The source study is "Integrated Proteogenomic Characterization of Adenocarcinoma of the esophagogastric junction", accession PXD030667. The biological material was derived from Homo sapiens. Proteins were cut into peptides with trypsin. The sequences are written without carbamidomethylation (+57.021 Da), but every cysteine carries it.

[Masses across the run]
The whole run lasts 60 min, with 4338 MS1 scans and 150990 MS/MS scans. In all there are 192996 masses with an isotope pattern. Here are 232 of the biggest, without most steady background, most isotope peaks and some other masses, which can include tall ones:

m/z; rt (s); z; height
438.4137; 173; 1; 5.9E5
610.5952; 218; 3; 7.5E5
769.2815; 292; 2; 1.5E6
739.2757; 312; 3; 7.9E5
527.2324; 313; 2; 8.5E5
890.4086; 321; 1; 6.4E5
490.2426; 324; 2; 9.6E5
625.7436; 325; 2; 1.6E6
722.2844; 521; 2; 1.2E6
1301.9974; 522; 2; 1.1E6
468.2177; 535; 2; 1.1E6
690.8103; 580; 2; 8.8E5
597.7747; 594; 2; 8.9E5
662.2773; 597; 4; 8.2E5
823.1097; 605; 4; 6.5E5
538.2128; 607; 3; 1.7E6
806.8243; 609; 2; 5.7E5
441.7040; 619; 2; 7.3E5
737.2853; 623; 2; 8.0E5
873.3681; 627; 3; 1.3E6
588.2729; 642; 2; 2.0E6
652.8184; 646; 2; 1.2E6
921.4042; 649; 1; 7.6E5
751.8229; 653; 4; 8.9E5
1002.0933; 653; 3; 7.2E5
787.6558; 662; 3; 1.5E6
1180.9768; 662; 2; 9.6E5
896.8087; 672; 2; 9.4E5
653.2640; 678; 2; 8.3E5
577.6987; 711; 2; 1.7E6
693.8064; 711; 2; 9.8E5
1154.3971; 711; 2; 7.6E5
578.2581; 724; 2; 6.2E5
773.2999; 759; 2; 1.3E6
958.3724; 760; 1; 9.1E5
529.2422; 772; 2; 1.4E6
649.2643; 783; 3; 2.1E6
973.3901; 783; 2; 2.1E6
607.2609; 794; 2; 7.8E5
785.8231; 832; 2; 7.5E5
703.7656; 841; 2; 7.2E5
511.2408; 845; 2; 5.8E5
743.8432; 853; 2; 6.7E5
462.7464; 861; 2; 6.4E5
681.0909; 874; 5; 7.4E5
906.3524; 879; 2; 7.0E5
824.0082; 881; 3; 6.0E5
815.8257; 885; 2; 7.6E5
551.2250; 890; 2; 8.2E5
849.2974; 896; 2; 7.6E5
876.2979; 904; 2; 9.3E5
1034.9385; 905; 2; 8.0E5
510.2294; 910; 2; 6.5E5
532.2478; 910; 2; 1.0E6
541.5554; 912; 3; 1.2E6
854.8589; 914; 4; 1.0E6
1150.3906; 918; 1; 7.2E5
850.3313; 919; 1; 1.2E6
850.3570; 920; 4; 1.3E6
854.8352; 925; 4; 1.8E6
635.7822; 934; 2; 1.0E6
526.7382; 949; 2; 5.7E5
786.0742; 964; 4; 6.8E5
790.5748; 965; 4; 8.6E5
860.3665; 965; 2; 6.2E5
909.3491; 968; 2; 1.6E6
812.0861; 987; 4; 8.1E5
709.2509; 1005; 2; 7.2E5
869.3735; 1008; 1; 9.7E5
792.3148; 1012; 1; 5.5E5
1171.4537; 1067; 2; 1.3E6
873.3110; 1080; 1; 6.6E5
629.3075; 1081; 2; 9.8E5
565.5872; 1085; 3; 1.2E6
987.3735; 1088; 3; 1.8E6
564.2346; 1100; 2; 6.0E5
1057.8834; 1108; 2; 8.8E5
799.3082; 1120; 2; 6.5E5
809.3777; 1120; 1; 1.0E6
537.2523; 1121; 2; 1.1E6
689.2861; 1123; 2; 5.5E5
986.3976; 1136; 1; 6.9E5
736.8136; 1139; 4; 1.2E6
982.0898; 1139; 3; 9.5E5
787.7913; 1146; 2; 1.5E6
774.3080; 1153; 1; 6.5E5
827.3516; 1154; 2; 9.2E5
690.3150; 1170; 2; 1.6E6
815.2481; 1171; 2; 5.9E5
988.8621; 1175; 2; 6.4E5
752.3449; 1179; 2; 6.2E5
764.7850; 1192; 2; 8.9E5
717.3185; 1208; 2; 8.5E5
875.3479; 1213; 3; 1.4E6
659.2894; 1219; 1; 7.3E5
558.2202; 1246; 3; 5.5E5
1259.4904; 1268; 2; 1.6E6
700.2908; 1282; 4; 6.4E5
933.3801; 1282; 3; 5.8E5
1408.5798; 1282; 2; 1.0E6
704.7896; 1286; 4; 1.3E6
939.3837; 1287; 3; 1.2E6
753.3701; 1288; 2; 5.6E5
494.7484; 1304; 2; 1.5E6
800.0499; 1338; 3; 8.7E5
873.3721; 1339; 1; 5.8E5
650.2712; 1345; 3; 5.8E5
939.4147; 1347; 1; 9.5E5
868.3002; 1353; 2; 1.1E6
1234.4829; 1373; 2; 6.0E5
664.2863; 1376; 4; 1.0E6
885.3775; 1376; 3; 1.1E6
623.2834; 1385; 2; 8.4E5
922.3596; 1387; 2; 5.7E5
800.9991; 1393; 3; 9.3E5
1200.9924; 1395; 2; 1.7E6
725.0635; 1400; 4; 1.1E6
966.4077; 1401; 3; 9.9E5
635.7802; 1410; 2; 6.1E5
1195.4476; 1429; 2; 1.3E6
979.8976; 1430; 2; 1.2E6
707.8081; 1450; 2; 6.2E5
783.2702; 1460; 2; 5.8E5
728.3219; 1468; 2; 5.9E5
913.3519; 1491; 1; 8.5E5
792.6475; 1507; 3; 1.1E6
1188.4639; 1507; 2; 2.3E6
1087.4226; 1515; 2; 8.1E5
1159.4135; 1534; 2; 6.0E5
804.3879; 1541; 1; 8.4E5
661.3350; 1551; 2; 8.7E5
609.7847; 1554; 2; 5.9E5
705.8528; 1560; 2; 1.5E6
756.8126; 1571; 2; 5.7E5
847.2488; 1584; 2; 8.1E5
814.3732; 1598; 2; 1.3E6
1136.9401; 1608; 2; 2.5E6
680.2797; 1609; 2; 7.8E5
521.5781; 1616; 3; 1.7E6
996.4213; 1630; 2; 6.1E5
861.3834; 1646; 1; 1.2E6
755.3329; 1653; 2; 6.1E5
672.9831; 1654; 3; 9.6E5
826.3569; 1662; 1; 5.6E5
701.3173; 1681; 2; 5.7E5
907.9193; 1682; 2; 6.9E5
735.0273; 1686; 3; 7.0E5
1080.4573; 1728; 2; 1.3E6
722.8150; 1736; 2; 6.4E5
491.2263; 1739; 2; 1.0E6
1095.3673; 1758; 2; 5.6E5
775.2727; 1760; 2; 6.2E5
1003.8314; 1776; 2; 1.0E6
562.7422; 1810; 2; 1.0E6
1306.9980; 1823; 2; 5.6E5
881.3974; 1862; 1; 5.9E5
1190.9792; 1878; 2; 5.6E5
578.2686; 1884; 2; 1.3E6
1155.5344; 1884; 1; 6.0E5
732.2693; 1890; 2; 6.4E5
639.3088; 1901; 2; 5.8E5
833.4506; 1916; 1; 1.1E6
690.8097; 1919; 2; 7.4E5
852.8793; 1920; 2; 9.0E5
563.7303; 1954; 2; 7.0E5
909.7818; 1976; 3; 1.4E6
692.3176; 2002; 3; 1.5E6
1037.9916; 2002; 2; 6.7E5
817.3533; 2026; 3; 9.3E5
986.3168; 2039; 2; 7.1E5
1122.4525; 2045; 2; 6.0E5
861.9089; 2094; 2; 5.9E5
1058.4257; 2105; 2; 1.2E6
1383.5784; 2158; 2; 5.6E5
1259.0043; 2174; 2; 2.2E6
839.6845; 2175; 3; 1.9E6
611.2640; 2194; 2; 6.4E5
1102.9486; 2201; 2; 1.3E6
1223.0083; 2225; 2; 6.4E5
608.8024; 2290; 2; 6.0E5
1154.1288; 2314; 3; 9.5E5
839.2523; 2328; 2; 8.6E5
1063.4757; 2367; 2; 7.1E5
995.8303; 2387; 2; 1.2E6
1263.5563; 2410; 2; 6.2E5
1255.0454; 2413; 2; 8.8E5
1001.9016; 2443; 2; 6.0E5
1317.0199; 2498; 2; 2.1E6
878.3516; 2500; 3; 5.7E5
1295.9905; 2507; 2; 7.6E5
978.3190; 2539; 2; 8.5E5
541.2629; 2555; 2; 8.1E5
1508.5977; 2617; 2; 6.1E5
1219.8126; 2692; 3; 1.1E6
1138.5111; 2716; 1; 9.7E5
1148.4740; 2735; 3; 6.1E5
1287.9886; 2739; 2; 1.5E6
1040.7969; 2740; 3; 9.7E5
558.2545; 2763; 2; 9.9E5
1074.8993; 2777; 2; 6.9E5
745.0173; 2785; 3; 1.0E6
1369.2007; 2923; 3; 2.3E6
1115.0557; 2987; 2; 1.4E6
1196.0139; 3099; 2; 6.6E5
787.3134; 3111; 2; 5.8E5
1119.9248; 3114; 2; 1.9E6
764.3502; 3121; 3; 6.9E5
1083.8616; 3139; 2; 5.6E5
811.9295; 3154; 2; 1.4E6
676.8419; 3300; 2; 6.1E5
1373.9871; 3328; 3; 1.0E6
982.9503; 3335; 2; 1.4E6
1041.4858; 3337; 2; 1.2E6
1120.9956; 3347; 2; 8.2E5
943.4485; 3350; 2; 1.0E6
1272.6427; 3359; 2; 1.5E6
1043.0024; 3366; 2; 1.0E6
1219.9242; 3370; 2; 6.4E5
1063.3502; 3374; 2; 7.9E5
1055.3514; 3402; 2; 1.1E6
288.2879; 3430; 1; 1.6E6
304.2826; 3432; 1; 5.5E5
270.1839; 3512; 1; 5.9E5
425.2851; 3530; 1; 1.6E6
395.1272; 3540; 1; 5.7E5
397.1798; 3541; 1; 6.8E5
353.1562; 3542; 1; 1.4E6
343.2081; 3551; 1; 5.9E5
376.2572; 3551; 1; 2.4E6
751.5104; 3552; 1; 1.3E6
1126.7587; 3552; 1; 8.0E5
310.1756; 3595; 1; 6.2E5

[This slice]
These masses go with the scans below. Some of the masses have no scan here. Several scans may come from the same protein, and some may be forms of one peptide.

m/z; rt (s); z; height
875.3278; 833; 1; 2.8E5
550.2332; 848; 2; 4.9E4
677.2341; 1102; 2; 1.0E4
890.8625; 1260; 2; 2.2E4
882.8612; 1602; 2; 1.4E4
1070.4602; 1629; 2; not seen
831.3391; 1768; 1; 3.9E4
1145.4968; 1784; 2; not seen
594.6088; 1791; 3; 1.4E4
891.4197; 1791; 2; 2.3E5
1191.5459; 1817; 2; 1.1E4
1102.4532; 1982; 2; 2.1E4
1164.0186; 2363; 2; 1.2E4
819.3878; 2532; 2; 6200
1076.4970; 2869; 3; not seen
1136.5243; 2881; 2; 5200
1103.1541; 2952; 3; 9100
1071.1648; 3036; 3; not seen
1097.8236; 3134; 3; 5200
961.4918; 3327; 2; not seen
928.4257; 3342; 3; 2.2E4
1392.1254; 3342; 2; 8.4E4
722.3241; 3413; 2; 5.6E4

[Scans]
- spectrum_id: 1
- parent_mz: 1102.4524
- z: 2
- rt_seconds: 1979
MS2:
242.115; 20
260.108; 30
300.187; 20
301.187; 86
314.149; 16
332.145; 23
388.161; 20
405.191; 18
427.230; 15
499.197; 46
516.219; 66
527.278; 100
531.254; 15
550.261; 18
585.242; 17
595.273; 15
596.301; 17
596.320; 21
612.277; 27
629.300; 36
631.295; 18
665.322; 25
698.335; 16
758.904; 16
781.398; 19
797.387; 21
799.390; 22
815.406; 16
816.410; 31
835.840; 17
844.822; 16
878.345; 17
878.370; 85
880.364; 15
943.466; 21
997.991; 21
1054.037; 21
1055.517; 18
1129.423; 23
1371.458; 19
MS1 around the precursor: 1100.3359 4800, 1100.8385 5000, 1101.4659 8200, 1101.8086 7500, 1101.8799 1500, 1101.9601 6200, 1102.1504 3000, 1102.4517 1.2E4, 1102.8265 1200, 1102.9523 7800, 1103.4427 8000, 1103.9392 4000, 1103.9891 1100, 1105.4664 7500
Peak assignments:
mz,ion
301.19,y(3) +PGK
527.28,y(5) +PE
878.37,y(8) +PSS[Phospho]
260.11,b(2) +MQ
388.16,b(4) +AG
516.22,b(5) +Q
629.30,b(6) +I
815.41,b(8) +SV
943.47,b(9) +Q
596.30,y(6)-H3PO4
835.84,y(15)-H2O++
499.20,b(5)-NH3
612.28,b(6)-NH3
698.34,b(7)-H2O
797.39,b(8)-H2O
Peptide candidates:
1. MQAGQISVQSS[Phospho]EPSS[Phospho]PEPGK | 0.55
2. MQAGQISVQS[Phospho]SEPSS[Phospho]PEPGK | 0.40
Localization is not certain.

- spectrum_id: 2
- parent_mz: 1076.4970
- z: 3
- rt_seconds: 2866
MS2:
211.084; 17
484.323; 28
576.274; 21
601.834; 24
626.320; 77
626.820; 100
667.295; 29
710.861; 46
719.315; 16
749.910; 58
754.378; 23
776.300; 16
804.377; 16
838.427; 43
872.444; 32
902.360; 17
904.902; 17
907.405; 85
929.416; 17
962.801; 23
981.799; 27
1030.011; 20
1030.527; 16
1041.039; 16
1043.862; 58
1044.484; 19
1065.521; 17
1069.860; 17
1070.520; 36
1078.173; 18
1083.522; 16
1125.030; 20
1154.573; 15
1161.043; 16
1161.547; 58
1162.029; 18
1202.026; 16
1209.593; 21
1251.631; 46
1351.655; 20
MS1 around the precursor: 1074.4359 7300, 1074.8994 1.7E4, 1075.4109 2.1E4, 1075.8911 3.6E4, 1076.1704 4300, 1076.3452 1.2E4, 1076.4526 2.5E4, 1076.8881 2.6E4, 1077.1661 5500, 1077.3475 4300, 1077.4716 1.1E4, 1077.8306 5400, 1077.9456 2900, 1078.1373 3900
Peak assignments:
mz,ion
872.44,y(8)
1154.57,y(11) +PAN
1251.63,y(12) +P
626.32,y(12)++
1161.04,y(23)++
907.41,b(8)
626.82,y(12)++ isotope
Peptide candidates:
1. M[Oxidation]LSVQCATPSPPTSPAS[Phospho]PAPPANPLSSESPR | 0.30
2. M[Oxidation]LSVQCATPSPPTS[Phospho]PASPAPPANPLSSESPR | 0.15
3. M[Oxidation]LSVQCATPS[Phospho]PPTSPASPAPPANPLSSESPR | 0.10
Localization is not certain.

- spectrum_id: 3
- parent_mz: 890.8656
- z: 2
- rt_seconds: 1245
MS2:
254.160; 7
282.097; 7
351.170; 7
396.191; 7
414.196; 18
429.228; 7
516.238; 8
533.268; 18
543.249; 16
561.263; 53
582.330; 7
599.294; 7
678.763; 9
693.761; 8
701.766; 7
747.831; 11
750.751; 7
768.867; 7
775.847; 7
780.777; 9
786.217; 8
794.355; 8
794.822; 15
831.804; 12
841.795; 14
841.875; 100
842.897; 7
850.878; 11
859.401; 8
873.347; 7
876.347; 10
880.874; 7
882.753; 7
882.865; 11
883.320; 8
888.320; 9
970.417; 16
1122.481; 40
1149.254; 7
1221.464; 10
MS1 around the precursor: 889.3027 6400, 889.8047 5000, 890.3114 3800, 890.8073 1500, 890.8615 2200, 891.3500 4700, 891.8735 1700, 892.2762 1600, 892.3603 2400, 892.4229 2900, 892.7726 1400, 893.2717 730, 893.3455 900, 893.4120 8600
Peak assignments:
mz,ion
414.20,b(5)
561.26,b(6) +F
1122.48,y(11)-H3PO4
396.19,b(5)-H2O
543.25,b(6)-H2O
970.42,b(10)-H3PO4
794.82,b(16)-H2O++
533.27,a(6)
841.88,p-H3PO4++
Peptide candidates:
1. PGSTAFPS[Phospho]QDGETGGHR | 0.55
2. PGSTAFPSQDGET[Phospho]GGHR | 0.05
Localization is not certain.

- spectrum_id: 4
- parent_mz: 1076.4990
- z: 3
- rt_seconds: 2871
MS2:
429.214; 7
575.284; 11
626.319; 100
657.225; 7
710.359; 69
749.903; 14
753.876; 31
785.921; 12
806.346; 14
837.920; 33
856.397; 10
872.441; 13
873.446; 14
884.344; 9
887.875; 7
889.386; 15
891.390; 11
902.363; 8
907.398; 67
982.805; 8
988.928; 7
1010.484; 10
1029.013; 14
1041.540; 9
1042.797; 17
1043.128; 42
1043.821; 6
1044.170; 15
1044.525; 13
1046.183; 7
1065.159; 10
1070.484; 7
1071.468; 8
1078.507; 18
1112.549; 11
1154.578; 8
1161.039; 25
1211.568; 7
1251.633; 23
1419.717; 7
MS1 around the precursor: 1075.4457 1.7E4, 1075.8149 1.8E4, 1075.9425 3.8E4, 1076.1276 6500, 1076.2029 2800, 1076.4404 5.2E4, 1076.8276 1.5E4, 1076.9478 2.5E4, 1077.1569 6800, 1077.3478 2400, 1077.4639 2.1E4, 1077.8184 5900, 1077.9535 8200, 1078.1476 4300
Peak assignments:
mz,ion
872.44,y(8)
1154.58,y(11) +PAN
1251.63,y(12) +P
626.32,y(12)++
1419.72,y(14) +PA
710.36,y(14)++
753.88,y(15)++ +S
837.92,y(17)++ +PA
1029.01,y(21)++
1161.04,y(23)++ +PS[Phospho]
1211.57,y(24)++ +T
575.28,b(5)
806.35,b(7) +CA
907.40,b(8) +T
429.21,b(4)-H2O
889.39,b(8)-H2O
1043.82,p-H3PO4+++
1070.48,p-H2O+++
873.45,y(8) isotope
Peptide candidates:
1. M[Oxidation]LSVQCATPS[Phospho]PPTSPASPAPPANPLSSESPR | 0.80
2. M[Oxidation]LSVQCATPSPPTS[Phospho]PASPAPPANPLSSESPR | 0.05
Localization is not certain.

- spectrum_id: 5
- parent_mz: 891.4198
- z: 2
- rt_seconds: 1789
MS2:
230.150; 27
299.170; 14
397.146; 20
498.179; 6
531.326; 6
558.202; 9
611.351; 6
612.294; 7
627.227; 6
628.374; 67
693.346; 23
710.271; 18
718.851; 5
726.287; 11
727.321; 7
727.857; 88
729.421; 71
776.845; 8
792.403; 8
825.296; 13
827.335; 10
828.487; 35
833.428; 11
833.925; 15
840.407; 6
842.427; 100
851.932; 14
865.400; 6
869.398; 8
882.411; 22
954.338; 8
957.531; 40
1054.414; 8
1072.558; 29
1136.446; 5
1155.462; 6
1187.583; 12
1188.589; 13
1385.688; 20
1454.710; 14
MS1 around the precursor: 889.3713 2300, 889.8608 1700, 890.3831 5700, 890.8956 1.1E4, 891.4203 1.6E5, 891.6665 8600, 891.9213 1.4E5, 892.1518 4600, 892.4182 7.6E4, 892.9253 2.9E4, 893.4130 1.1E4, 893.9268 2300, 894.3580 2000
Peak assignments:
mz,ion
531.33,y(5)
628.37,y(6) +P
729.42,y(7) +T
828.49,y(8) +V
957.53,y(9) +E
1072.56,y(10) +D
1187.58,y(11) +D
1385.69,y(13) +PT
693.35,y(13)++
776.85,y(14)++ +S[Phospho]
230.15,b(2) +TK
397.15,b(3) +S[Phospho]
710.27,b(6) +PTD
825.30,b(7) +D
954.34,b(8) +E
611.35,y(6)-NH3
1454.71,y(14)-H3PO4
727.86,y(14)-H3PO4++
299.17,b(3)-H3PO4
612.29,b(6)-H3PO4
727.32,b(7)-H3PO4
1136.45,b(10)-H2O
842.43,p-H3PO4++
882.41,p-H2O++
558.20,PTDDE internal
1188.59,y(11) isotope
Peptide candidates:
1. TKS[Phospho]PTDDEVTPSAVVR | 0.99

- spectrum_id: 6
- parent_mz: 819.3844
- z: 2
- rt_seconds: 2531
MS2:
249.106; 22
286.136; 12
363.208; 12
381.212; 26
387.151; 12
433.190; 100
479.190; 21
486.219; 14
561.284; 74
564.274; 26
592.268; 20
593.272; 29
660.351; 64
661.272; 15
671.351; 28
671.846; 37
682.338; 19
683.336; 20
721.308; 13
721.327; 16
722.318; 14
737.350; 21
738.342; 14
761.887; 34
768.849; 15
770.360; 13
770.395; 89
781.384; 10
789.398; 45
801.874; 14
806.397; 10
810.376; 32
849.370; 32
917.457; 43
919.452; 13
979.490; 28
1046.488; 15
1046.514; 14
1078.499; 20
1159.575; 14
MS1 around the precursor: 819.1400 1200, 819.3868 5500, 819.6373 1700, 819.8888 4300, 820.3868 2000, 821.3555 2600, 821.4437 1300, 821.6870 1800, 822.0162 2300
Peak assignments:
mz,ion
249.11,y(2) +TE
433.19,y(4) +PS
561.28,y(5) +K
660.35,y(6) +V
789.40,y(7) +E
917.46,y(8) +Q
1046.49,y(9) +E
1159.58,y(10) +L
768.85,y(13)++ +PS[Phospho]L
479.19,b(4)
592.27,b(5) +L
721.31,b(6) +E
849.37,b(7) +Q
671.35,y(12)-H3PO4++
381.21,b(4)-H3PO4
979.49,b(9)-H3PO4
737.35,b(13)-NH3++
564.27,a(5)
770.40,p-H3PO4++
810.38,p-H2O++
286.14,PST internal
387.15,EQE internal
486.22,EQEV internal
Peptide candidates:
1. TPS[Phospho]LLEQEVKPSTE | 0.50
2. T[Phospho]PSLLEQEVKPSTE | 0.45
Localization is not certain.

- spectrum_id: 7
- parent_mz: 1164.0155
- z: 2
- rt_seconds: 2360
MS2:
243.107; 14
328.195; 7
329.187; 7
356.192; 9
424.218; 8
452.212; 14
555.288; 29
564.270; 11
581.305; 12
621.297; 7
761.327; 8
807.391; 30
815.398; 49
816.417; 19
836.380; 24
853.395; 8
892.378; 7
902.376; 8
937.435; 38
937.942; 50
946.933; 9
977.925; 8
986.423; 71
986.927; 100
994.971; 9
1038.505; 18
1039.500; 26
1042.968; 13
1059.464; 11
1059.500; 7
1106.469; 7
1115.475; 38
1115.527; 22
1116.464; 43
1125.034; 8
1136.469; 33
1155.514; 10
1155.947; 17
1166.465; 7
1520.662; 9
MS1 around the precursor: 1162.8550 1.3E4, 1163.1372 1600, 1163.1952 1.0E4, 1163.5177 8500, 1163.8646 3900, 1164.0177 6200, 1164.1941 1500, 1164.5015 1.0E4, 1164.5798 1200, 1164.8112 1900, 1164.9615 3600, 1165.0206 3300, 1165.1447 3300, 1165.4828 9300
Peak assignments:
mz,ion
329.19,y(3) +GPR
555.29,y(5) +PE
815.40,y(7) +PY
1136.47,y(10) +PGS[Phospho]
1520.66,y(14)
902.38,y(17)++ +GPE
986.42,y(19)++ +PA
1042.97,y(20)++ +L
243.11,b(3) +ANG
356.19,b(4) +L
581.31,b(7) +PAG
807.39,b(9) +PE
1038.51,y(10)-H3PO4
853.40,y(17)-H3PO4++
937.44,y(19)-H3PO4++
977.93,y(19)-NH3++
564.27,b(7)-NH3
328.20,a(4)
1155.51,p-NH3++
452.21,PAGPE internal
937.94,y(19)-H3PO4++ isotope
986.93,y(19)++ isotope
Peptide candidates:
1. ANGLPAGPEPASEPGS[Phospho]PYPEGPR | 0.90

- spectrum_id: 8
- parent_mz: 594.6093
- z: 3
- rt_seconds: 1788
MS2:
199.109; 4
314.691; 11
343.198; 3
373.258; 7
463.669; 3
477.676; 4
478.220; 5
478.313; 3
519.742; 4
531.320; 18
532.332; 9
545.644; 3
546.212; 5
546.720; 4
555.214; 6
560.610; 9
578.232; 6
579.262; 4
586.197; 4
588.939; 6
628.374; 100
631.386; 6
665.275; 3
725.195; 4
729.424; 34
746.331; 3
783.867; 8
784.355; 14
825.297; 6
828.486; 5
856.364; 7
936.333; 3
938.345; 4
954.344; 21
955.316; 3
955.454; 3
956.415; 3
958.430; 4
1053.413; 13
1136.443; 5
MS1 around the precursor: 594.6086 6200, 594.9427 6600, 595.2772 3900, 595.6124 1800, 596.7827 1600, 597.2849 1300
The same neutral mass as scan 5, at another charge and at about the same time. Shared peaks include that scan's b(7), b(8), y(5), y(6), y(7) and y(8).
Peak assignments:
mz,ion
373.26,y(3) +VVR
531.32,y(5) +SA
628.37,y(6) +P
314.69,y(6)++
729.42,y(7) +T
828.49,y(8) +V
825.30,b(7)
954.34,b(8) +E
477.68,b(8)++
1053.41,b(9) +V
578.23,b(5)-NH3
856.36,b(8)-H3PO4
936.33,b(8)-H2O
478.22,b(9)-H3PO4++
1136.44,b(10)-H2O
588.94,p-NH3+++
199.11,PT internal
Peptide candidates:
1. TKS[Phospho]PTDDEVTPSAVVR | 0.75
2. TKSPT[Phospho]DDEVTPSAVVR | 0.10
3. T[Phospho]KSPTDDEVTPSAVVR | 0.05
Localization is not certain.

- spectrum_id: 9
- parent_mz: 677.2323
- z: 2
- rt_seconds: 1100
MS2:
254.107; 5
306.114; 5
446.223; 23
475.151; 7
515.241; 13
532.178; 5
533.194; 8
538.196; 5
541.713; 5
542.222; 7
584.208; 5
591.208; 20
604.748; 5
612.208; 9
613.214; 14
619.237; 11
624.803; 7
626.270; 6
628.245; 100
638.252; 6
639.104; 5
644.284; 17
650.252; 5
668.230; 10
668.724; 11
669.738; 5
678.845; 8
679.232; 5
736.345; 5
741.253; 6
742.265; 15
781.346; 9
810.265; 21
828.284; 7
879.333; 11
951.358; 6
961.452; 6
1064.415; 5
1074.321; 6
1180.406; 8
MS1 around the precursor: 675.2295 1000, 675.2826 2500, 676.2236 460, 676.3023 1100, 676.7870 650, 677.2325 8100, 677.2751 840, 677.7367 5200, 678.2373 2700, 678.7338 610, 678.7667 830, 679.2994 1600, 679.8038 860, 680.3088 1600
Peak assignments:
mz,ion
446.22,y(4)
613.21,y(5) +S[Phospho]
742.27,y(6) +E
879.33,y(7) +H
533.19,y(9)++ +DA
1180.41,y(10) +D
475.15,b(4)
612.21,b(5) +H
741.25,b(6) +E
515.24,y(5)-H3PO4
644.28,y(6)-H3PO4
781.35,y(7)-H3PO4
541.71,y(10)-H3PO4++
810.27,b(7)-H3PO4
1074.32,b(9)-H2O
628.25,p-H3PO4++
668.23,p-H2O++
668.72,p-NH3++
Peptide candidates:
1. [Acetyl]-MDDAHES[Phospho]PSDK | 0.85
2. [Acetyl]-MDDAHESPS[Phospho]DK | 0.10
Localization is not certain.

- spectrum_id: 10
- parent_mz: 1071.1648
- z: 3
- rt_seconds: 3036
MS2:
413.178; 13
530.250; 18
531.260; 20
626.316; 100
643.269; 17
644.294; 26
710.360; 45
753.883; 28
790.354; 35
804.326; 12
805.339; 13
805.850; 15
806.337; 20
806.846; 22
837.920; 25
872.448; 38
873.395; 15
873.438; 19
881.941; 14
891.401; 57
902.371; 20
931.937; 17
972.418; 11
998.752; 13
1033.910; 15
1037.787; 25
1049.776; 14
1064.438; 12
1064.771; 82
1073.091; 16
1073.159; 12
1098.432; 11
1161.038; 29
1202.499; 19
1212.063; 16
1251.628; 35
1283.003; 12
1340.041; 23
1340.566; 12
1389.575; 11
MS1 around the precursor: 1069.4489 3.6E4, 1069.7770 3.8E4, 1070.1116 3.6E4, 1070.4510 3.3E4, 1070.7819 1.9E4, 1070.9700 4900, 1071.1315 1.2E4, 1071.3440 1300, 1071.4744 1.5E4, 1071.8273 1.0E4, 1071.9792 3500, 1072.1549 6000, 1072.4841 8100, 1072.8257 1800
Peak assignments:
mz,ion
872.45,y(8)
1251.63,y(12)
626.32,y(12)++
710.36,y(14)++ +PA
753.88,y(15)++ +S
837.92,y(17)++ +PA
1161.04,y(23)++
790.35,b(7)
891.40,b(8) +T
644.29,y(6)-H2O
873.40,b(8)-H2O
Peptide candidates:
1. MLSVQCATPSPPTS[Phospho]PASPAPPANPLSSESPR | 0.35
2. MLSVQCATPS[Phospho]PPTSPASPAPPANPLSSESPR | 0.15
3. MLSVQCATPSPPT[Phospho]SPASPAPPANPLSSESPR | 0.05
Localization is not certain.

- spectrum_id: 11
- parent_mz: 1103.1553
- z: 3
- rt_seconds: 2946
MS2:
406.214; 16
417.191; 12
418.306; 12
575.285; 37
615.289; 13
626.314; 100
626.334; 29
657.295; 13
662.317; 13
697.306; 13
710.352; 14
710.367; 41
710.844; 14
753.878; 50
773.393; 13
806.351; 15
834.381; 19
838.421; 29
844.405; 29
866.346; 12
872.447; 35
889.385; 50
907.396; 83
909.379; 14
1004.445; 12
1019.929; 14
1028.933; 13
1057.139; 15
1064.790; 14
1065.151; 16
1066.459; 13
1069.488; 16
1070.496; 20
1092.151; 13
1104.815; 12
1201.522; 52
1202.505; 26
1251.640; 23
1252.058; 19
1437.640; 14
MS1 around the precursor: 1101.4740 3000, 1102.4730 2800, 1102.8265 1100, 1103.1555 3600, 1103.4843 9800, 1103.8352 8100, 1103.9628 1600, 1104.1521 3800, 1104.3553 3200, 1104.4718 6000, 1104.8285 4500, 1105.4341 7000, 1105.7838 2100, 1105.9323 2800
Peak assignments:
mz,ion
662.32,y(6)
872.45,y(8) +PL
1251.64,y(12)
626.31,y(12)++
710.37,y(14)++ +PA
753.88,y(15)++ +S
575.29,b(5)
806.35,b(7) +CA
907.40,b(8) +T
1004.45,b(9) +P
889.39,b(8)-H2O
1070.50,p-H3PO4+++
Peptide candidates:
1. M[Oxidation]LSVQCATPS[Phospho]PPTS[Phospho]PASPAPPANPLSSESPR | 0.45
2. M[Oxidation]LSVQCATPSPPTS[Phospho]PAS[Phospho]PAPPANPLSSESPR | 0.15
3. M[Oxidation]LSVQCATPS[Phospho]PPTSPAS[Phospho]PAPPANPLSSESPR | 0.10
4. M[Oxidation]LSVQCATPSPPT[Phospho]S[Phospho]PASPAPPANPLSSESPR | 0.05
Localization is not certain.

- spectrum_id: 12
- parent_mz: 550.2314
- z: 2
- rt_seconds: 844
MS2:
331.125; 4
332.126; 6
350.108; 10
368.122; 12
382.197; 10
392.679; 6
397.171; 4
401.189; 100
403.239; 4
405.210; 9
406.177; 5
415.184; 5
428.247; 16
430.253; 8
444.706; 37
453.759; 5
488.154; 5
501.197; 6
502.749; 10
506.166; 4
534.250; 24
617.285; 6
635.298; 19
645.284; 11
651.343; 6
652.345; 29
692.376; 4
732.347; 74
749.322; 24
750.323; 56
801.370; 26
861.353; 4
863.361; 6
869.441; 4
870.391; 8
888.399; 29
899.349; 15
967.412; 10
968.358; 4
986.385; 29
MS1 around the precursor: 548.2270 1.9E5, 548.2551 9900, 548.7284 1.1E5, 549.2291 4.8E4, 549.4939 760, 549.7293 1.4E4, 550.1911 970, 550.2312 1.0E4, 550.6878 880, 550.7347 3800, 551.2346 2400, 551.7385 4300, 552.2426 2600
Peak assignments:
mz,ion
405.21,y(3) +TER
534.25,y(4) +E
635.30,y(5) +T
732.35,y(6) +P
899.35,y(7) +S[Phospho]
986.39,y(8) +S
368.12,b(3) +ISS[Phospho]
617.29,y(5)-H2O
801.37,y(7)-H3PO4
401.19,y(7)-H3PO4++
888.40,y(8)-H3PO4
968.36,y(8)-H2O
444.71,y(8)-H3PO4++
350.11,b(3)-H2O
Peptide candidates:
1. ISS[Phospho]PTETER | 0.99

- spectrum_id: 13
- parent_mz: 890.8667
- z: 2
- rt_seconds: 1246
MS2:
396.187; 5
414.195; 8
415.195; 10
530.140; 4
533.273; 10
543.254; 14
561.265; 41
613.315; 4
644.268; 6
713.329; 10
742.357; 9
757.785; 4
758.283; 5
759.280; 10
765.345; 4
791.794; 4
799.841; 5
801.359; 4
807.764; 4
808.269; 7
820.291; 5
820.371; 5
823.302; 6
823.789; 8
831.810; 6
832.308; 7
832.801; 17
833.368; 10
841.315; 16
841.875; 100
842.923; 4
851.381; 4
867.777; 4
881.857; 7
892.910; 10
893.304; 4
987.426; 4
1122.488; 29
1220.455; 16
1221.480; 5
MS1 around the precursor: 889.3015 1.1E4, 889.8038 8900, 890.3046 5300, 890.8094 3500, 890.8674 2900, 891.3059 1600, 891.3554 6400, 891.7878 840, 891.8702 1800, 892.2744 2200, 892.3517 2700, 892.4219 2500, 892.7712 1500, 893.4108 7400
Peak assignments:
mz,ion
713.33,y(7)
1220.46,y(11)
414.20,b(5)
561.27,b(6) +F
1122.49,y(11)-H3PO4
396.19,b(5)-H2O
543.25,b(6)-H2O
533.27,a(6)
841.88,p-H3PO4++
881.86,p-H2O++
Peptide candidates:
1. PGSTAFPS[Phospho]QDGETGGHR | 0.60

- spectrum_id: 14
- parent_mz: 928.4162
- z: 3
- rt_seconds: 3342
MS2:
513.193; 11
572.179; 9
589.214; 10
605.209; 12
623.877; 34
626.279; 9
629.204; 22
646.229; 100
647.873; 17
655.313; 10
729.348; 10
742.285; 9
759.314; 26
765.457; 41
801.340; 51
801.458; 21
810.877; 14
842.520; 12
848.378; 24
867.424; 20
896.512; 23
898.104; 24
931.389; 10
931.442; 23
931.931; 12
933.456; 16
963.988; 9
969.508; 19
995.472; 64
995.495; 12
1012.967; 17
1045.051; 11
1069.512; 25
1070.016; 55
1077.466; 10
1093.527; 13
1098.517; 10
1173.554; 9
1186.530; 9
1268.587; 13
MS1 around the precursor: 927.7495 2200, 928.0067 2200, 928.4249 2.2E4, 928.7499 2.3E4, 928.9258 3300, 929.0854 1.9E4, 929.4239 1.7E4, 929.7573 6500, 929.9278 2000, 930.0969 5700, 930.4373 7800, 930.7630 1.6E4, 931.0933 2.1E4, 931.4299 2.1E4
Peak assignments:
mz,ion
589.21,y(5)
646.23,y(6) +G
759.31,y(7) +L
1077.47,b(9)
931.44,b(16)++
1012.97,b(17)++ +Y
1069.51,b(18)++ +L
1268.59,b(22)++
572.18,y(5)-NH3
629.20,y(6)-NH3
742.29,y(7)-NH3
963.99,b(17)-H3PO4++
1070.02,b(18)++ isotope
Peptide candidates:
1. T[Phospho]PSLLEQEVKPSTELEYLGPDEND | 0.60
2. TPS[Phospho]LLEQEVKPSTELEYLGPDEND | 0.15
3. TPSLLEQEVKPS[Phospho]TELEYLGPDEND | 0.05
4. TPSLLEQEVKPST[Phospho]ELEYLGPDEND | 0.05
Localization is not certain.

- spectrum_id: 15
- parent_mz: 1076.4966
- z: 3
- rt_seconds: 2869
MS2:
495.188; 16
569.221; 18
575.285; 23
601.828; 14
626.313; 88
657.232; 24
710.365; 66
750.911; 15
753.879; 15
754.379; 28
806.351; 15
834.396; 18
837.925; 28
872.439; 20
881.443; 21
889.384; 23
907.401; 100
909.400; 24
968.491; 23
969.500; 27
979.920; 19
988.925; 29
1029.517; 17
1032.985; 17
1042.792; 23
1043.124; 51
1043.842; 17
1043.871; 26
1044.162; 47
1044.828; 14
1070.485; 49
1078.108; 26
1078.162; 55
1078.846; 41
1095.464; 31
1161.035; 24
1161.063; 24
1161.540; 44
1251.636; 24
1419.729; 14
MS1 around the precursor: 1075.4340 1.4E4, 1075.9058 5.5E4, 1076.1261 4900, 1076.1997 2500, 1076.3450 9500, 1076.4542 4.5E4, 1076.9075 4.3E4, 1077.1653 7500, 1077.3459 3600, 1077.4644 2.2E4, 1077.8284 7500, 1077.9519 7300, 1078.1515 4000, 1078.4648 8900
Peak assignments:
mz,ion
872.44,y(8)
1251.64,y(12)
626.31,y(12)++
1419.73,y(14) +PA
710.37,y(14)++
753.88,y(15)++ +S
837.93,y(17)++ +PA
881.44,y(18)++ +S
1161.04,y(23)++
575.29,b(5)
806.35,b(7) +CA
907.40,b(8) +T
968.49,y(9)-H2O
889.38,b(8)-H2O
1043.84,p-H3PO4+++
1070.49,p-H2O+++
969.50,y(9)-H2O isotope
1161.54,y(23)++ isotope
Peptide candidates:
1. M[Oxidation]LSVQCATPS[Phospho]PPTSPASPAPPANPLSSESPR | 0.65
2. M[Oxidation]LSVQCATPSPPTS[Phospho]PASPAPPANPLSSESPR | 0.15
3. M[Oxidation]LSVQCATPSPPT[Phospho]SPASPAPPANPLSSESPR | 0.05
Localization is not certain.

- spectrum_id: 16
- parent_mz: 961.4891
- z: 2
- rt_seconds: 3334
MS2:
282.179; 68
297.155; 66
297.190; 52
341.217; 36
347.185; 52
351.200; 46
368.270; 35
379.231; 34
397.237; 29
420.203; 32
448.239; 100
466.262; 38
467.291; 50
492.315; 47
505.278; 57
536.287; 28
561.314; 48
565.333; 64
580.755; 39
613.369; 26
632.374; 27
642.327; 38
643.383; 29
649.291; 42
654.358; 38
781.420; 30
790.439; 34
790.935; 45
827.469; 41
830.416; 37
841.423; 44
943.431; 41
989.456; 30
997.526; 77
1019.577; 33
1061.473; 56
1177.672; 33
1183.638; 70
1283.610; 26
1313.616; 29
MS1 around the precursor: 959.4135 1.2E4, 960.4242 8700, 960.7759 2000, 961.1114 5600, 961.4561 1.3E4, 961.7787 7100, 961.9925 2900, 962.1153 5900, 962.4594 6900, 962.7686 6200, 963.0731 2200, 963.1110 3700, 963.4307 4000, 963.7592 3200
Peak assignments:
mz,ion
448.24,y(4)
561.31,y(5) +L
632.37,y(6) +A
827.47,b(8)
997.53,y(10)-H3PO4
1183.64,y(12)-H3PO4
790.44,y(16)-H3PO4++
830.42,y(16)-H2O++
790.94,y(16)-H3PO4++ isotope
Peptide candidates:
1. LMPVSLSVQS[Phospho]PAALTAEK | 0.90

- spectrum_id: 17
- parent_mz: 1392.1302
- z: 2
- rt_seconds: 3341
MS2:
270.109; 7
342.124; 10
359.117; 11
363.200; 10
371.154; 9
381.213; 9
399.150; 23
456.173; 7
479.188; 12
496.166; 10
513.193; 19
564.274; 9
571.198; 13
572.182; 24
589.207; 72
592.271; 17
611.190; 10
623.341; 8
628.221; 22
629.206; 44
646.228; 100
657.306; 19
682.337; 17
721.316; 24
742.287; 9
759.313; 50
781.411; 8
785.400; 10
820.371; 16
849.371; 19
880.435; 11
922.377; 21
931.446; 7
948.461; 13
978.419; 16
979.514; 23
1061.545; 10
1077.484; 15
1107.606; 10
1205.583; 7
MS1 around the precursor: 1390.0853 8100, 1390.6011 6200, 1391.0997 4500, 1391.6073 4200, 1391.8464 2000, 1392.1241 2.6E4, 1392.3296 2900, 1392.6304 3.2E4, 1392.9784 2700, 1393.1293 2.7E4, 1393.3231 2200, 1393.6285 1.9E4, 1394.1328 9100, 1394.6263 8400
Peak assignments:
mz,ion
589.21,y(5)
646.23,y(6) +G
759.31,y(7) +L
922.38,y(8) +Y
479.19,b(4)
592.27,b(5) +L
721.32,b(6) +E
849.37,b(7) +Q
978.42,b(8) +E
1077.48,b(9) +V
1205.58,b(10) +K
931.45,b(16)++
359.12,y(3)-H2O
571.20,y(5)-H2O
572.18,y(5)-NH3
628.22,y(6)-H2O
629.21,y(6)-NH3
742.29,y(7)-NH3
381.21,b(4)-H3PO4
623.34,b(6)-H3PO4
880.44,b(8)-H3PO4
979.51,b(9)-H3PO4
1107.61,b(10)-H3PO4
564.27,a(5)
270.11,GPD internal
399.15,GPDE internal
456.17,PDEN internal
657.31,PSTELE internal
Peptide candidates:
1. T[Phospho]PSLLEQEVKPSTELEYLGPDEND | 0.70
2. TPS[Phospho]LLEQEVKPSTELEYLGPDEND | 0.20
Localization is not certain.

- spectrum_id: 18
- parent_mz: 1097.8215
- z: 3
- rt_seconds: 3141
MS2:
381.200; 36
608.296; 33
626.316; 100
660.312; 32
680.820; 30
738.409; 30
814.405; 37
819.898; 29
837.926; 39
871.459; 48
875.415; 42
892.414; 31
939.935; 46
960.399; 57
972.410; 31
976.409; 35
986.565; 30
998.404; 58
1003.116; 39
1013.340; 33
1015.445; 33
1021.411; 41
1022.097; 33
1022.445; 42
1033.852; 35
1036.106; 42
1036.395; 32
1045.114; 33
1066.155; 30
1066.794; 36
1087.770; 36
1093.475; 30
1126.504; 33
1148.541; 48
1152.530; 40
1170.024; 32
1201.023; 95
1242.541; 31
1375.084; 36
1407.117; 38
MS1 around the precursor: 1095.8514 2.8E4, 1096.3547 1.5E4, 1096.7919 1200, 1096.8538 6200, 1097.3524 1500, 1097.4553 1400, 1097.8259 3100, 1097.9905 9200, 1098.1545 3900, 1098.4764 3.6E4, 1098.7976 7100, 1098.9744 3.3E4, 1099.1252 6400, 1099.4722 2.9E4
Peak assignments:
mz,ion
626.32,y(12)++
837.93,y(17)++
1201.02,y(23)++
1242.54,y(24)-H2O++
Peptide candidates:
1. MLSVQCATPS[Phospho]PPTS[Phospho]PASPAPPANPLSSESPR | 0.25
2. MLSVQCAT[Phospho]PS[Phospho]PPTSPASPAPPANPLSSESPR | 0.05
Localization is not certain.

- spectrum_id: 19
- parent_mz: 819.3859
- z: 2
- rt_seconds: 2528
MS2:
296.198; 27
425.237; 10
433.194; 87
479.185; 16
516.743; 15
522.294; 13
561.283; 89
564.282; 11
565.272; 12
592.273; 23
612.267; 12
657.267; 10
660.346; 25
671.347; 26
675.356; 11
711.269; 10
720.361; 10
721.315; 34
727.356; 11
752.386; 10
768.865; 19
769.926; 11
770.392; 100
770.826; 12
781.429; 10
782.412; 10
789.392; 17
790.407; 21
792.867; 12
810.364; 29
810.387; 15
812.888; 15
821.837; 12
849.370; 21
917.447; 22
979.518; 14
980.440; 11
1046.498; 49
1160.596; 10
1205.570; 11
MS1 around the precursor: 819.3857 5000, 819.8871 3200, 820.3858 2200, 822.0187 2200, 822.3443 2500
Peak assignments:
mz,ion
433.19,y(4)
561.28,y(5) +K
660.35,y(6) +V
789.39,y(7) +E
917.45,y(8) +Q
1046.50,y(9) +E
768.87,y(13)++
479.19,b(4)
592.27,b(5) +L
721.32,b(6) +E
849.37,b(7) +Q
1205.57,b(10) +EVK
671.35,y(12)-H3PO4++
979.52,b(9)-H3PO4
770.39,p-H3PO4++
810.39,p-H2O++
Peptide candidates:
1. TPS[Phospho]LLEQEVKPSTE | 0.70
2. T[Phospho]PSLLEQEVKPSTE | 0.30
Localization is not certain.

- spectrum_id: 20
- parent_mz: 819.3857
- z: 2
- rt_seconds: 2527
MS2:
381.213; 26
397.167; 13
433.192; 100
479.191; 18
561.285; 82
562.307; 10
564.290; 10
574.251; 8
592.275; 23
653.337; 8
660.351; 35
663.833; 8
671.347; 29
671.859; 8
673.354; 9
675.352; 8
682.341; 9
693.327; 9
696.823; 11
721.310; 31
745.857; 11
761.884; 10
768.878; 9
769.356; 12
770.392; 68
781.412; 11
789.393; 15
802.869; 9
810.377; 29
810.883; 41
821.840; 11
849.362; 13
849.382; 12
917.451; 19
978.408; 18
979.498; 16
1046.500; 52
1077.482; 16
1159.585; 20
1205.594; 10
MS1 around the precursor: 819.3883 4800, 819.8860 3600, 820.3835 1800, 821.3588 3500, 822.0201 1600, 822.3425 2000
Peak assignments:
mz,ion
433.19,y(4)
561.29,y(5) +K
660.35,y(6) +V
789.39,y(7) +E
917.45,y(8) +Q
1046.50,y(9) +E
1159.59,y(10) +L
768.88,y(13)++ +PS[Phospho]L
479.19,b(4)
592.28,b(5) +L
721.31,b(6) +E
849.38,b(7) +Q
978.41,b(8) +E
1077.48,b(9) +V
1205.59,b(10) +K
745.86,b(13)++ +PST
671.35,y(12)-H3PO4++
381.21,b(4)-H3PO4
979.50,b(9)-H3PO4
770.39,p-H3PO4++
810.38,p-H2O++
810.88,p-NH3++
Peptide candidates:
1. TPS[Phospho]LLEQEVKPSTE | 0.65
2. T[Phospho]PSLLEQEVKPSTE | 0.35
Localization is not certain.

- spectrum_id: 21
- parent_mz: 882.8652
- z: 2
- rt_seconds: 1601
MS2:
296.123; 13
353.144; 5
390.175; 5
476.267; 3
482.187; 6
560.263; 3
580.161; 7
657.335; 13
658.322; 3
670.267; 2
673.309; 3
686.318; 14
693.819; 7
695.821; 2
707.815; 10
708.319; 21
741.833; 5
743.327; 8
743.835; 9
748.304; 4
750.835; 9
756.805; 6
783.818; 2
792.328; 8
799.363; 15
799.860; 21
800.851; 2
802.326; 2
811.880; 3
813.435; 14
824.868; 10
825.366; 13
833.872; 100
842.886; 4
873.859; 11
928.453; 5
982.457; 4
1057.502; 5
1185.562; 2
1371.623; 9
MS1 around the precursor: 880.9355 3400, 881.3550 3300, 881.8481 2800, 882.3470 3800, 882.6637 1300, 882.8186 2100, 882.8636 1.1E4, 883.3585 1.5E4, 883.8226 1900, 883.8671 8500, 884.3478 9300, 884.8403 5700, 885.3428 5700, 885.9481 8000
Peak assignments: -
Peptide candidates: none found

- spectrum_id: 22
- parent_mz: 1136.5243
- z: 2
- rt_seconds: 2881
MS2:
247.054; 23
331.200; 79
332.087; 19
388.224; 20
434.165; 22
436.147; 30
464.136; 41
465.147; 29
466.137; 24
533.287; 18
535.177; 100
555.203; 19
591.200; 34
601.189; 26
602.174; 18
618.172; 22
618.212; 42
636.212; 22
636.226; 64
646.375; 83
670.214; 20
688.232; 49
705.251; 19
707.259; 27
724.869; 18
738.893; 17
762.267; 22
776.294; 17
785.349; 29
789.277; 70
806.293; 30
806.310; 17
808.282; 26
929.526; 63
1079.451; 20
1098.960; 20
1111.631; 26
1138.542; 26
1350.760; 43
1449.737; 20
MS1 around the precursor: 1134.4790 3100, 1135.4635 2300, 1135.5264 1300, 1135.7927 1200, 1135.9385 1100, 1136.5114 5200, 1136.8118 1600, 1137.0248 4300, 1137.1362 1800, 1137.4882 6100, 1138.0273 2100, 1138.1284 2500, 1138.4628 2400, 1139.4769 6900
Peak assignments:
mz,ion
331.20,y(3) +PSK
533.29,y(5) +TT
646.38,y(6) +L
929.53,y(9) +PSV
724.87,y(14)++
464.14,b(4)
535.18,b(5) +A
636.23,b(6) +T
1111.63,y(11)-H3PO4
1350.76,y(14)-H3PO4
332.09,b(3)-H2O
618.21,b(6)-H2O
705.25,b(7)-H2O
806.29,b(8)-H2O
436.15,a(4)
434.17,M[Oxidation]NAT internal
Peptide candidates:
1. DSM[Oxidation]NATSTPAALS[Phospho]PSVLTTPSK | 0.90

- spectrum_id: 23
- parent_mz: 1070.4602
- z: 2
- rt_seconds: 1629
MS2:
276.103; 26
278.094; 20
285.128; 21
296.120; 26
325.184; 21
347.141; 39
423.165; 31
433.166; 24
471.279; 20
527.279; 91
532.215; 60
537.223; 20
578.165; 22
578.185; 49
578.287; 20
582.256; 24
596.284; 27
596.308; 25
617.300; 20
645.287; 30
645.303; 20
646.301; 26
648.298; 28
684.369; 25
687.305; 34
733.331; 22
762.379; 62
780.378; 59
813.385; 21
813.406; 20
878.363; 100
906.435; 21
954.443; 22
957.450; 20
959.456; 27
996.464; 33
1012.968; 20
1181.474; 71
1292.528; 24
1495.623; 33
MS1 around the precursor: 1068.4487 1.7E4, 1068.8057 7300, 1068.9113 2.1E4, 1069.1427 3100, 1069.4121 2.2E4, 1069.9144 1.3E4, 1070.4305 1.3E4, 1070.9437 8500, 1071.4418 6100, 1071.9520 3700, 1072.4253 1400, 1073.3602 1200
Peak assignments:
mz,ion
527.28,y(5)
878.36,y(8) +PSS[Phospho]
1181.47,y(11) +SSE
1495.62,y(14) +SVQ
276.10,b(2) +M[Oxidation]Q
347.14,b(3) +A
532.22,b(5) +GQ
645.30,b(6) +I
959.46,b(9) +SVQ
596.31,y(6)-H3PO4
780.38,y(8)-H3PO4
996.46,y(10)-H3PO4
1292.53,y(12)-NH3
813.39,b(8)-H2O
578.19,PSS[Phospho]PE internal
Peptide candidates:
1. M[Oxidation]QAGQISVQSSEPSS[Phospho]PEPGK | 0.85
2. M[Oxidation]QAGQISVQSSEPS[Phospho]SPEPGK | 0.05
Localization is not certain.

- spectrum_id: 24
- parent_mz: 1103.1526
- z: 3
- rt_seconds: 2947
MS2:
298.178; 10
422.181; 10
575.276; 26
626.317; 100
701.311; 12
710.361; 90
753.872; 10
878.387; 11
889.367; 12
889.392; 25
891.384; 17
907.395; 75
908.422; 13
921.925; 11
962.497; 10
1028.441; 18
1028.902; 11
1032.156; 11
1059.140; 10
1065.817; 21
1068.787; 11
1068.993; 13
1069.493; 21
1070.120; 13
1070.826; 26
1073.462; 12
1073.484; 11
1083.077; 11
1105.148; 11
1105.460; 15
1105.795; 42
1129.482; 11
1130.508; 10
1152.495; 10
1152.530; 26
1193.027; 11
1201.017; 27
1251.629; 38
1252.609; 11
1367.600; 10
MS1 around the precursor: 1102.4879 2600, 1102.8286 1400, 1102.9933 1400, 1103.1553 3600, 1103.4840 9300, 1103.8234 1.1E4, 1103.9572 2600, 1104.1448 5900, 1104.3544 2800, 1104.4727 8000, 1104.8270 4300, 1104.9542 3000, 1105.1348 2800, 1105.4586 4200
Peak assignments:
mz,ion
1251.63,y(12)
626.32,y(12)++
710.36,y(14)++ +PA
753.87,y(15)++ +S
1068.99,y(21)++
1152.50,y(22)++ +S[Phospho]
1201.02,y(23)++ +P
575.28,b(5)
907.40,b(8) +CAT
889.39,b(8)-H2O
1073.46,b(10)-H3PO4
1069.49,y(21)++ isotope
Peptide candidates:
1. M[Oxidation]LSVQCATPS[Phospho]PPTS[Phospho]PASPAPPANPLSSESPR | 0.40
2. M[Oxidation]LSVQCATPS[Phospho]PPTSPAS[Phospho]PAPPANPLSSESPR | 0.10
Localization is not certain.

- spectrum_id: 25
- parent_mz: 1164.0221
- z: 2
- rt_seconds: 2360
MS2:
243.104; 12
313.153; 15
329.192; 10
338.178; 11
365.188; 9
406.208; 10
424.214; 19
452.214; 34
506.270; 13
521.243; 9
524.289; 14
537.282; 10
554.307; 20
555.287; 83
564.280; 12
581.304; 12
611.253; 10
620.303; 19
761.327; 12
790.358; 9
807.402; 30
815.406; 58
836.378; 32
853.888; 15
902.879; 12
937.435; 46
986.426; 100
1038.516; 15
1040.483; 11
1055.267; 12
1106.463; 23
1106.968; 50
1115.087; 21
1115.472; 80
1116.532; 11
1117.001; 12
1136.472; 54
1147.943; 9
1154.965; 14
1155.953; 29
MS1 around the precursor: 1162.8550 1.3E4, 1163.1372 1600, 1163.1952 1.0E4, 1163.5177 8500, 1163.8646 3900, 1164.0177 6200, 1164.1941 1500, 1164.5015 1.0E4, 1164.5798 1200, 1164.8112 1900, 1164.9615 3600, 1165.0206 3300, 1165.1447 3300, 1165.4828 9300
Same precursor as scan 7 and at about the same time. Shared peaks include scan 7's b(3), b(7), b(9), y(3), y(5), y(7), y(10) and y(19)++.
Peak assignments:
mz,ion
329.19,y(3) +GPR
555.29,y(5) +PE
815.41,y(7) +PY
1136.47,y(10) +PGS[Phospho]
986.43,y(19)++
243.10,b(3) +ANG
524.29,b(6) +LPA
581.30,b(7) +G
807.40,b(9) +PE
537.28,y(5)-H2O
1038.52,y(10)-H3PO4
937.44,y(19)-H3PO4++
338.18,b(4)-H2O
506.27,b(6)-H2O
564.28,b(7)-NH3
790.36,b(9)-NH3
452.21,PAGPE internal
Peptide candidates:
1. ANGLPAGPEPASEPGS[Phospho]PYPEGPR | 0.90

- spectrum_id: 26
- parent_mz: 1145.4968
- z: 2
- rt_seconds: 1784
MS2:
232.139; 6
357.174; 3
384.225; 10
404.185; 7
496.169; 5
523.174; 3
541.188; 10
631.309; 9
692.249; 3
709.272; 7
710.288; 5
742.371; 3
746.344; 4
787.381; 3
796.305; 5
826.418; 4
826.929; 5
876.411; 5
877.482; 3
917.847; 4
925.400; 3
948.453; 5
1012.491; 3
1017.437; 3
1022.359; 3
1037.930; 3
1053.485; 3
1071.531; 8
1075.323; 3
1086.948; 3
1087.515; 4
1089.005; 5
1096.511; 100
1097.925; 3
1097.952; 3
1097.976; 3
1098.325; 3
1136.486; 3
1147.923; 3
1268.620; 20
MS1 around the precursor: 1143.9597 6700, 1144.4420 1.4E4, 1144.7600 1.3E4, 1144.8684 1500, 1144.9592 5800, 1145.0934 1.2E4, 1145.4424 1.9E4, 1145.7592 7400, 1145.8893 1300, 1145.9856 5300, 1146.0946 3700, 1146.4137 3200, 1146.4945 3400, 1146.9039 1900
Peak assignments:
mz,ion
232.14,y(2) +GR
404.19,y(4) +GD
631.31,y(6) +VQ
746.34,y(7) +D
1268.62,y(12)
742.37,y(14)++ +SK
826.42,y(16)++ +PA
1012.49,y(19)++ +EEN
1022.36,b(9)
1053.49,y(10)-NH3
541.19,b(5)-H3PO4
709.27,b(7)-H3PO4
796.31,b(8)-H3PO4
1096.51,p-H3PO4++
1136.49,p-H2O++
Peptide candidates:
1. [Acetyl]-S[Phospho]GEENPASKPTPVQDVQGDGR | 0.90

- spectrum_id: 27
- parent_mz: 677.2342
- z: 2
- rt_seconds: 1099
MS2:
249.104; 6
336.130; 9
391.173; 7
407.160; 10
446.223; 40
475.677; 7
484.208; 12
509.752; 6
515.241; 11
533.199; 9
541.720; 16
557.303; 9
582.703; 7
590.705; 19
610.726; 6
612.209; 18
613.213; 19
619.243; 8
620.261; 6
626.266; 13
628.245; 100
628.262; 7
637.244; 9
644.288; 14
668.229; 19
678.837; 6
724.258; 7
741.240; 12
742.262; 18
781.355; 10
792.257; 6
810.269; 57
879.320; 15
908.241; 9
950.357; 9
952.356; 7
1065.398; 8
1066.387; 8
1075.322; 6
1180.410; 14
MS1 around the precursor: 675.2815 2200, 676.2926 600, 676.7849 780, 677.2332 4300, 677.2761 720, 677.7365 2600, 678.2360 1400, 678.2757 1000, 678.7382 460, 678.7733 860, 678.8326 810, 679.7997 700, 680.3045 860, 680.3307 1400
The same precursor as scan 9 and at about the same time. Shared peaks include scan 9's b(5), b(6), y(4), y(5), y(6), y(7), y(9)++ and y(10).
Peak assignments:
mz,ion
446.22,y(4)
613.21,y(5) +S[Phospho]
742.26,y(6) +E
879.32,y(7) +H
950.36,y(8) +A
475.68,y(8)++
1065.40,y(9) +D
533.20,y(9)++
1180.41,y(10) +D
590.71,y(10)++
612.21,b(5)
741.24,b(6) +E
908.24,b(7) +S[Phospho]
515.24,y(5)-H3PO4
644.29,y(6)-H3PO4
724.26,y(6)-H2O
781.36,y(7)-H3PO4
391.17,y(7)-H3PO4++
484.21,y(9)-H3PO4++
541.72,y(10)-H3PO4++
810.27,b(7)-H3PO4
628.25,p-H3PO4++
668.23,p-H2O++
Peptide candidates:
1. [Acetyl]-MDDAHES[Phospho]PSDK | 0.99

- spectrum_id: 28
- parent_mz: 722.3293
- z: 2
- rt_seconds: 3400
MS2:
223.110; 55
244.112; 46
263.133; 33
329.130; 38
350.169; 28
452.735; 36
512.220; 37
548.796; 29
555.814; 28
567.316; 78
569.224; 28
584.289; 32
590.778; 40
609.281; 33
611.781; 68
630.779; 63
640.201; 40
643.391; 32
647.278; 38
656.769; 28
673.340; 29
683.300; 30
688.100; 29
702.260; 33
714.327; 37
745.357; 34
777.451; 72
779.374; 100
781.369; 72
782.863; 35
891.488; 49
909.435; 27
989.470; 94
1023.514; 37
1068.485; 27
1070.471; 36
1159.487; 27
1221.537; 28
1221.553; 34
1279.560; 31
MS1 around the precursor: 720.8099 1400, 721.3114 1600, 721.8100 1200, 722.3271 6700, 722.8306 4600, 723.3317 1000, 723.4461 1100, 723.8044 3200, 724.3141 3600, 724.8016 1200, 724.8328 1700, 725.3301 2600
Peak assignments:
mz,ion
223.11,y(2) +GF
512.22,y(5) +GMT
779.37,y(8) +PLG
989.47,b(10)
1221.55,b(12) +MT
567.32,b(6)-H3PO4
647.28,b(6)-H2O
777.45,b(8)-H3PO4
891.49,b(10)-H3PO4
673.34,p-H3PO4++
Peptide candidates:
1. LTAT[Phospho]PTPLGGMTGF | 0.75
2. LTATPT[Phospho]PLGGMTGF | 0.05
Localization is not certain.

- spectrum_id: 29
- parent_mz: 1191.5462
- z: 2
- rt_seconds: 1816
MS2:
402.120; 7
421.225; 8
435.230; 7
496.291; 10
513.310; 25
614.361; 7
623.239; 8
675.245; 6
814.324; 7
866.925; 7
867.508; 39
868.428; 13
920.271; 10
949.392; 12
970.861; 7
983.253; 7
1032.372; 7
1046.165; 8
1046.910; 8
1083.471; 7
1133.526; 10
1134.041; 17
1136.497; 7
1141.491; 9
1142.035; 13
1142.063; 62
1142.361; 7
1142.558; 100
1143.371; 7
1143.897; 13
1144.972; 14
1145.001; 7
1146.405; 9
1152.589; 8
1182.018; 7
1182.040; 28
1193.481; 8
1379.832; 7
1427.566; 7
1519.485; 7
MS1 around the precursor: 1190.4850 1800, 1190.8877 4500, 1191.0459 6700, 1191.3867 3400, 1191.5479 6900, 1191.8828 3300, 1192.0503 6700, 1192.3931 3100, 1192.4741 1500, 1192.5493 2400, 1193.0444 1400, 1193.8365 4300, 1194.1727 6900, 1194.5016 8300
Peak assignments:
mz,ion
513.31,y(4)
867.51,y(7) +PTR
496.29,y(4)-NH3
1142.06,p-H3PO4++
1182.04,p-H2O++
1142.56,p-H3PO4++ isotope
Peptide candidates:
1. TSQCSSPSLSASPGS[Phospho]PTRPQIR as its M+1 isotope | 0.45
2. TSQCSSPSLSAS[Phospho]PGSPTRPQIR as its M+1 isotope | 0.05
Localization is not certain.

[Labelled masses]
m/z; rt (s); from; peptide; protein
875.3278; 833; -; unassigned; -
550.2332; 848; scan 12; ISS[Phospho]PTETER; S100A11
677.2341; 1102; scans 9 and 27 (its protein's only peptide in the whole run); [Acetyl]-MDDAHES[Phospho]PSDK; TAF11 (rests on one peptide)
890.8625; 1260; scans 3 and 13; PGSTAFPS[Phospho]QDGETGGHR (uncertain); PLEKHA6, if the peptide is right
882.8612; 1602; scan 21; unassigned; -
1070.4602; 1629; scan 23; M[Oxidation]QAGQISVQSSEPSS[Phospho]PEPGK (site uncertain); ZEB1
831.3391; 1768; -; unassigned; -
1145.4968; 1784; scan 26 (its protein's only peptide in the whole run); [Acetyl]-S[Phospho]GEENPASKPTPVQDVQGDGR; PAFAH1B3 (rests on one peptide)
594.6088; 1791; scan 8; TKS[Phospho]PTDDEVTPSAVVR (site uncertain); PLEKHA6
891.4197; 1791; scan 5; TKS[Phospho]PTDDEVTPSAVVR; PLEKHA6
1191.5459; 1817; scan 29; TSQCSSPSLSASPGS[Phospho]PTRPQIR as its M+1 isotope (only a guess); ZEB1, if the peptide is right
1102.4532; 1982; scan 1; MQAGQISVQSS[Phospho]EPSS[Phospho]PEPGK (site uncertain); ZEB1
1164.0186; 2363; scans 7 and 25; ANGLPAGPEPASEPGS[Phospho]PYPEGPR; PLEKHA6
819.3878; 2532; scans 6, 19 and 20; TPS[Phospho]LLEQEVKPSTE (site uncertain); SLC2A4
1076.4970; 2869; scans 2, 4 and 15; M[Oxidation]LSVQCATPS[Phospho]PPTSPASPAPPANPLSSESPR (site uncertain); PLEKHA6
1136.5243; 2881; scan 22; DSM[Oxidation]NATSTPAALS[Phospho]PSVLTTPSK; HIRA
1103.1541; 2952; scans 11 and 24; M[Oxidation]LSVQCATPS[Phospho]PPTS[Phospho]PASPAPPANPLSSESPR (only a guess); PLEKHA6, if the peptide is right
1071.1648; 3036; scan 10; MLSVQCATPSPPTS[Phospho]PASPAPPANPLSSESPR (only a guess); PLEKHA6, if the peptide is right
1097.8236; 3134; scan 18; MLSVQCATPS[Phospho]PPTS[Phospho]PASPAPPANPLSSESPR (only a guess); PLEKHA6, if the peptide is right
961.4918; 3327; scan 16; LMPVSLSVQS[Phospho]PAALTAEK; HIRA
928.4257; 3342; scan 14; T[Phospho]PSLLEQEVKPSTELEYLGPDEND (site uncertain); SLC2A4
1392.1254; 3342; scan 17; T[Phospho]PSLLEQEVKPSTELEYLGPDEND (site uncertain); SLC2A4
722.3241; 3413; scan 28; LTAT[Phospho]PTPLGGMTGF (uncertain); SF3B1, if the peptide is right

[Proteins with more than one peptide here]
- Scans 4, 5, 7, 8, 15 and 25: 3 peptides of Pleckstrin homology domain-containing family A member 6 (PLEKHA6, Q9Y2H5). These scans cover residues 236-258, 775-790 and 1008-1038 of its 1048 residues. Scans 2, 3, 10, 11, 13, 18 and 24 may belong here too.
- Scans 6, 14, 17, 19 and 20: 2 peptides of Solute carrier family 2, facilitated glucose transporter member 4 (SLC2A4, P14672). These scans cover residues 486-509 of its 509 residues.
- Scans 16 and 22: 2 peptides of Protein HIRA (HIRA, P54198). These scans cover residues 537-558 and 652-669 of its 1017 residues.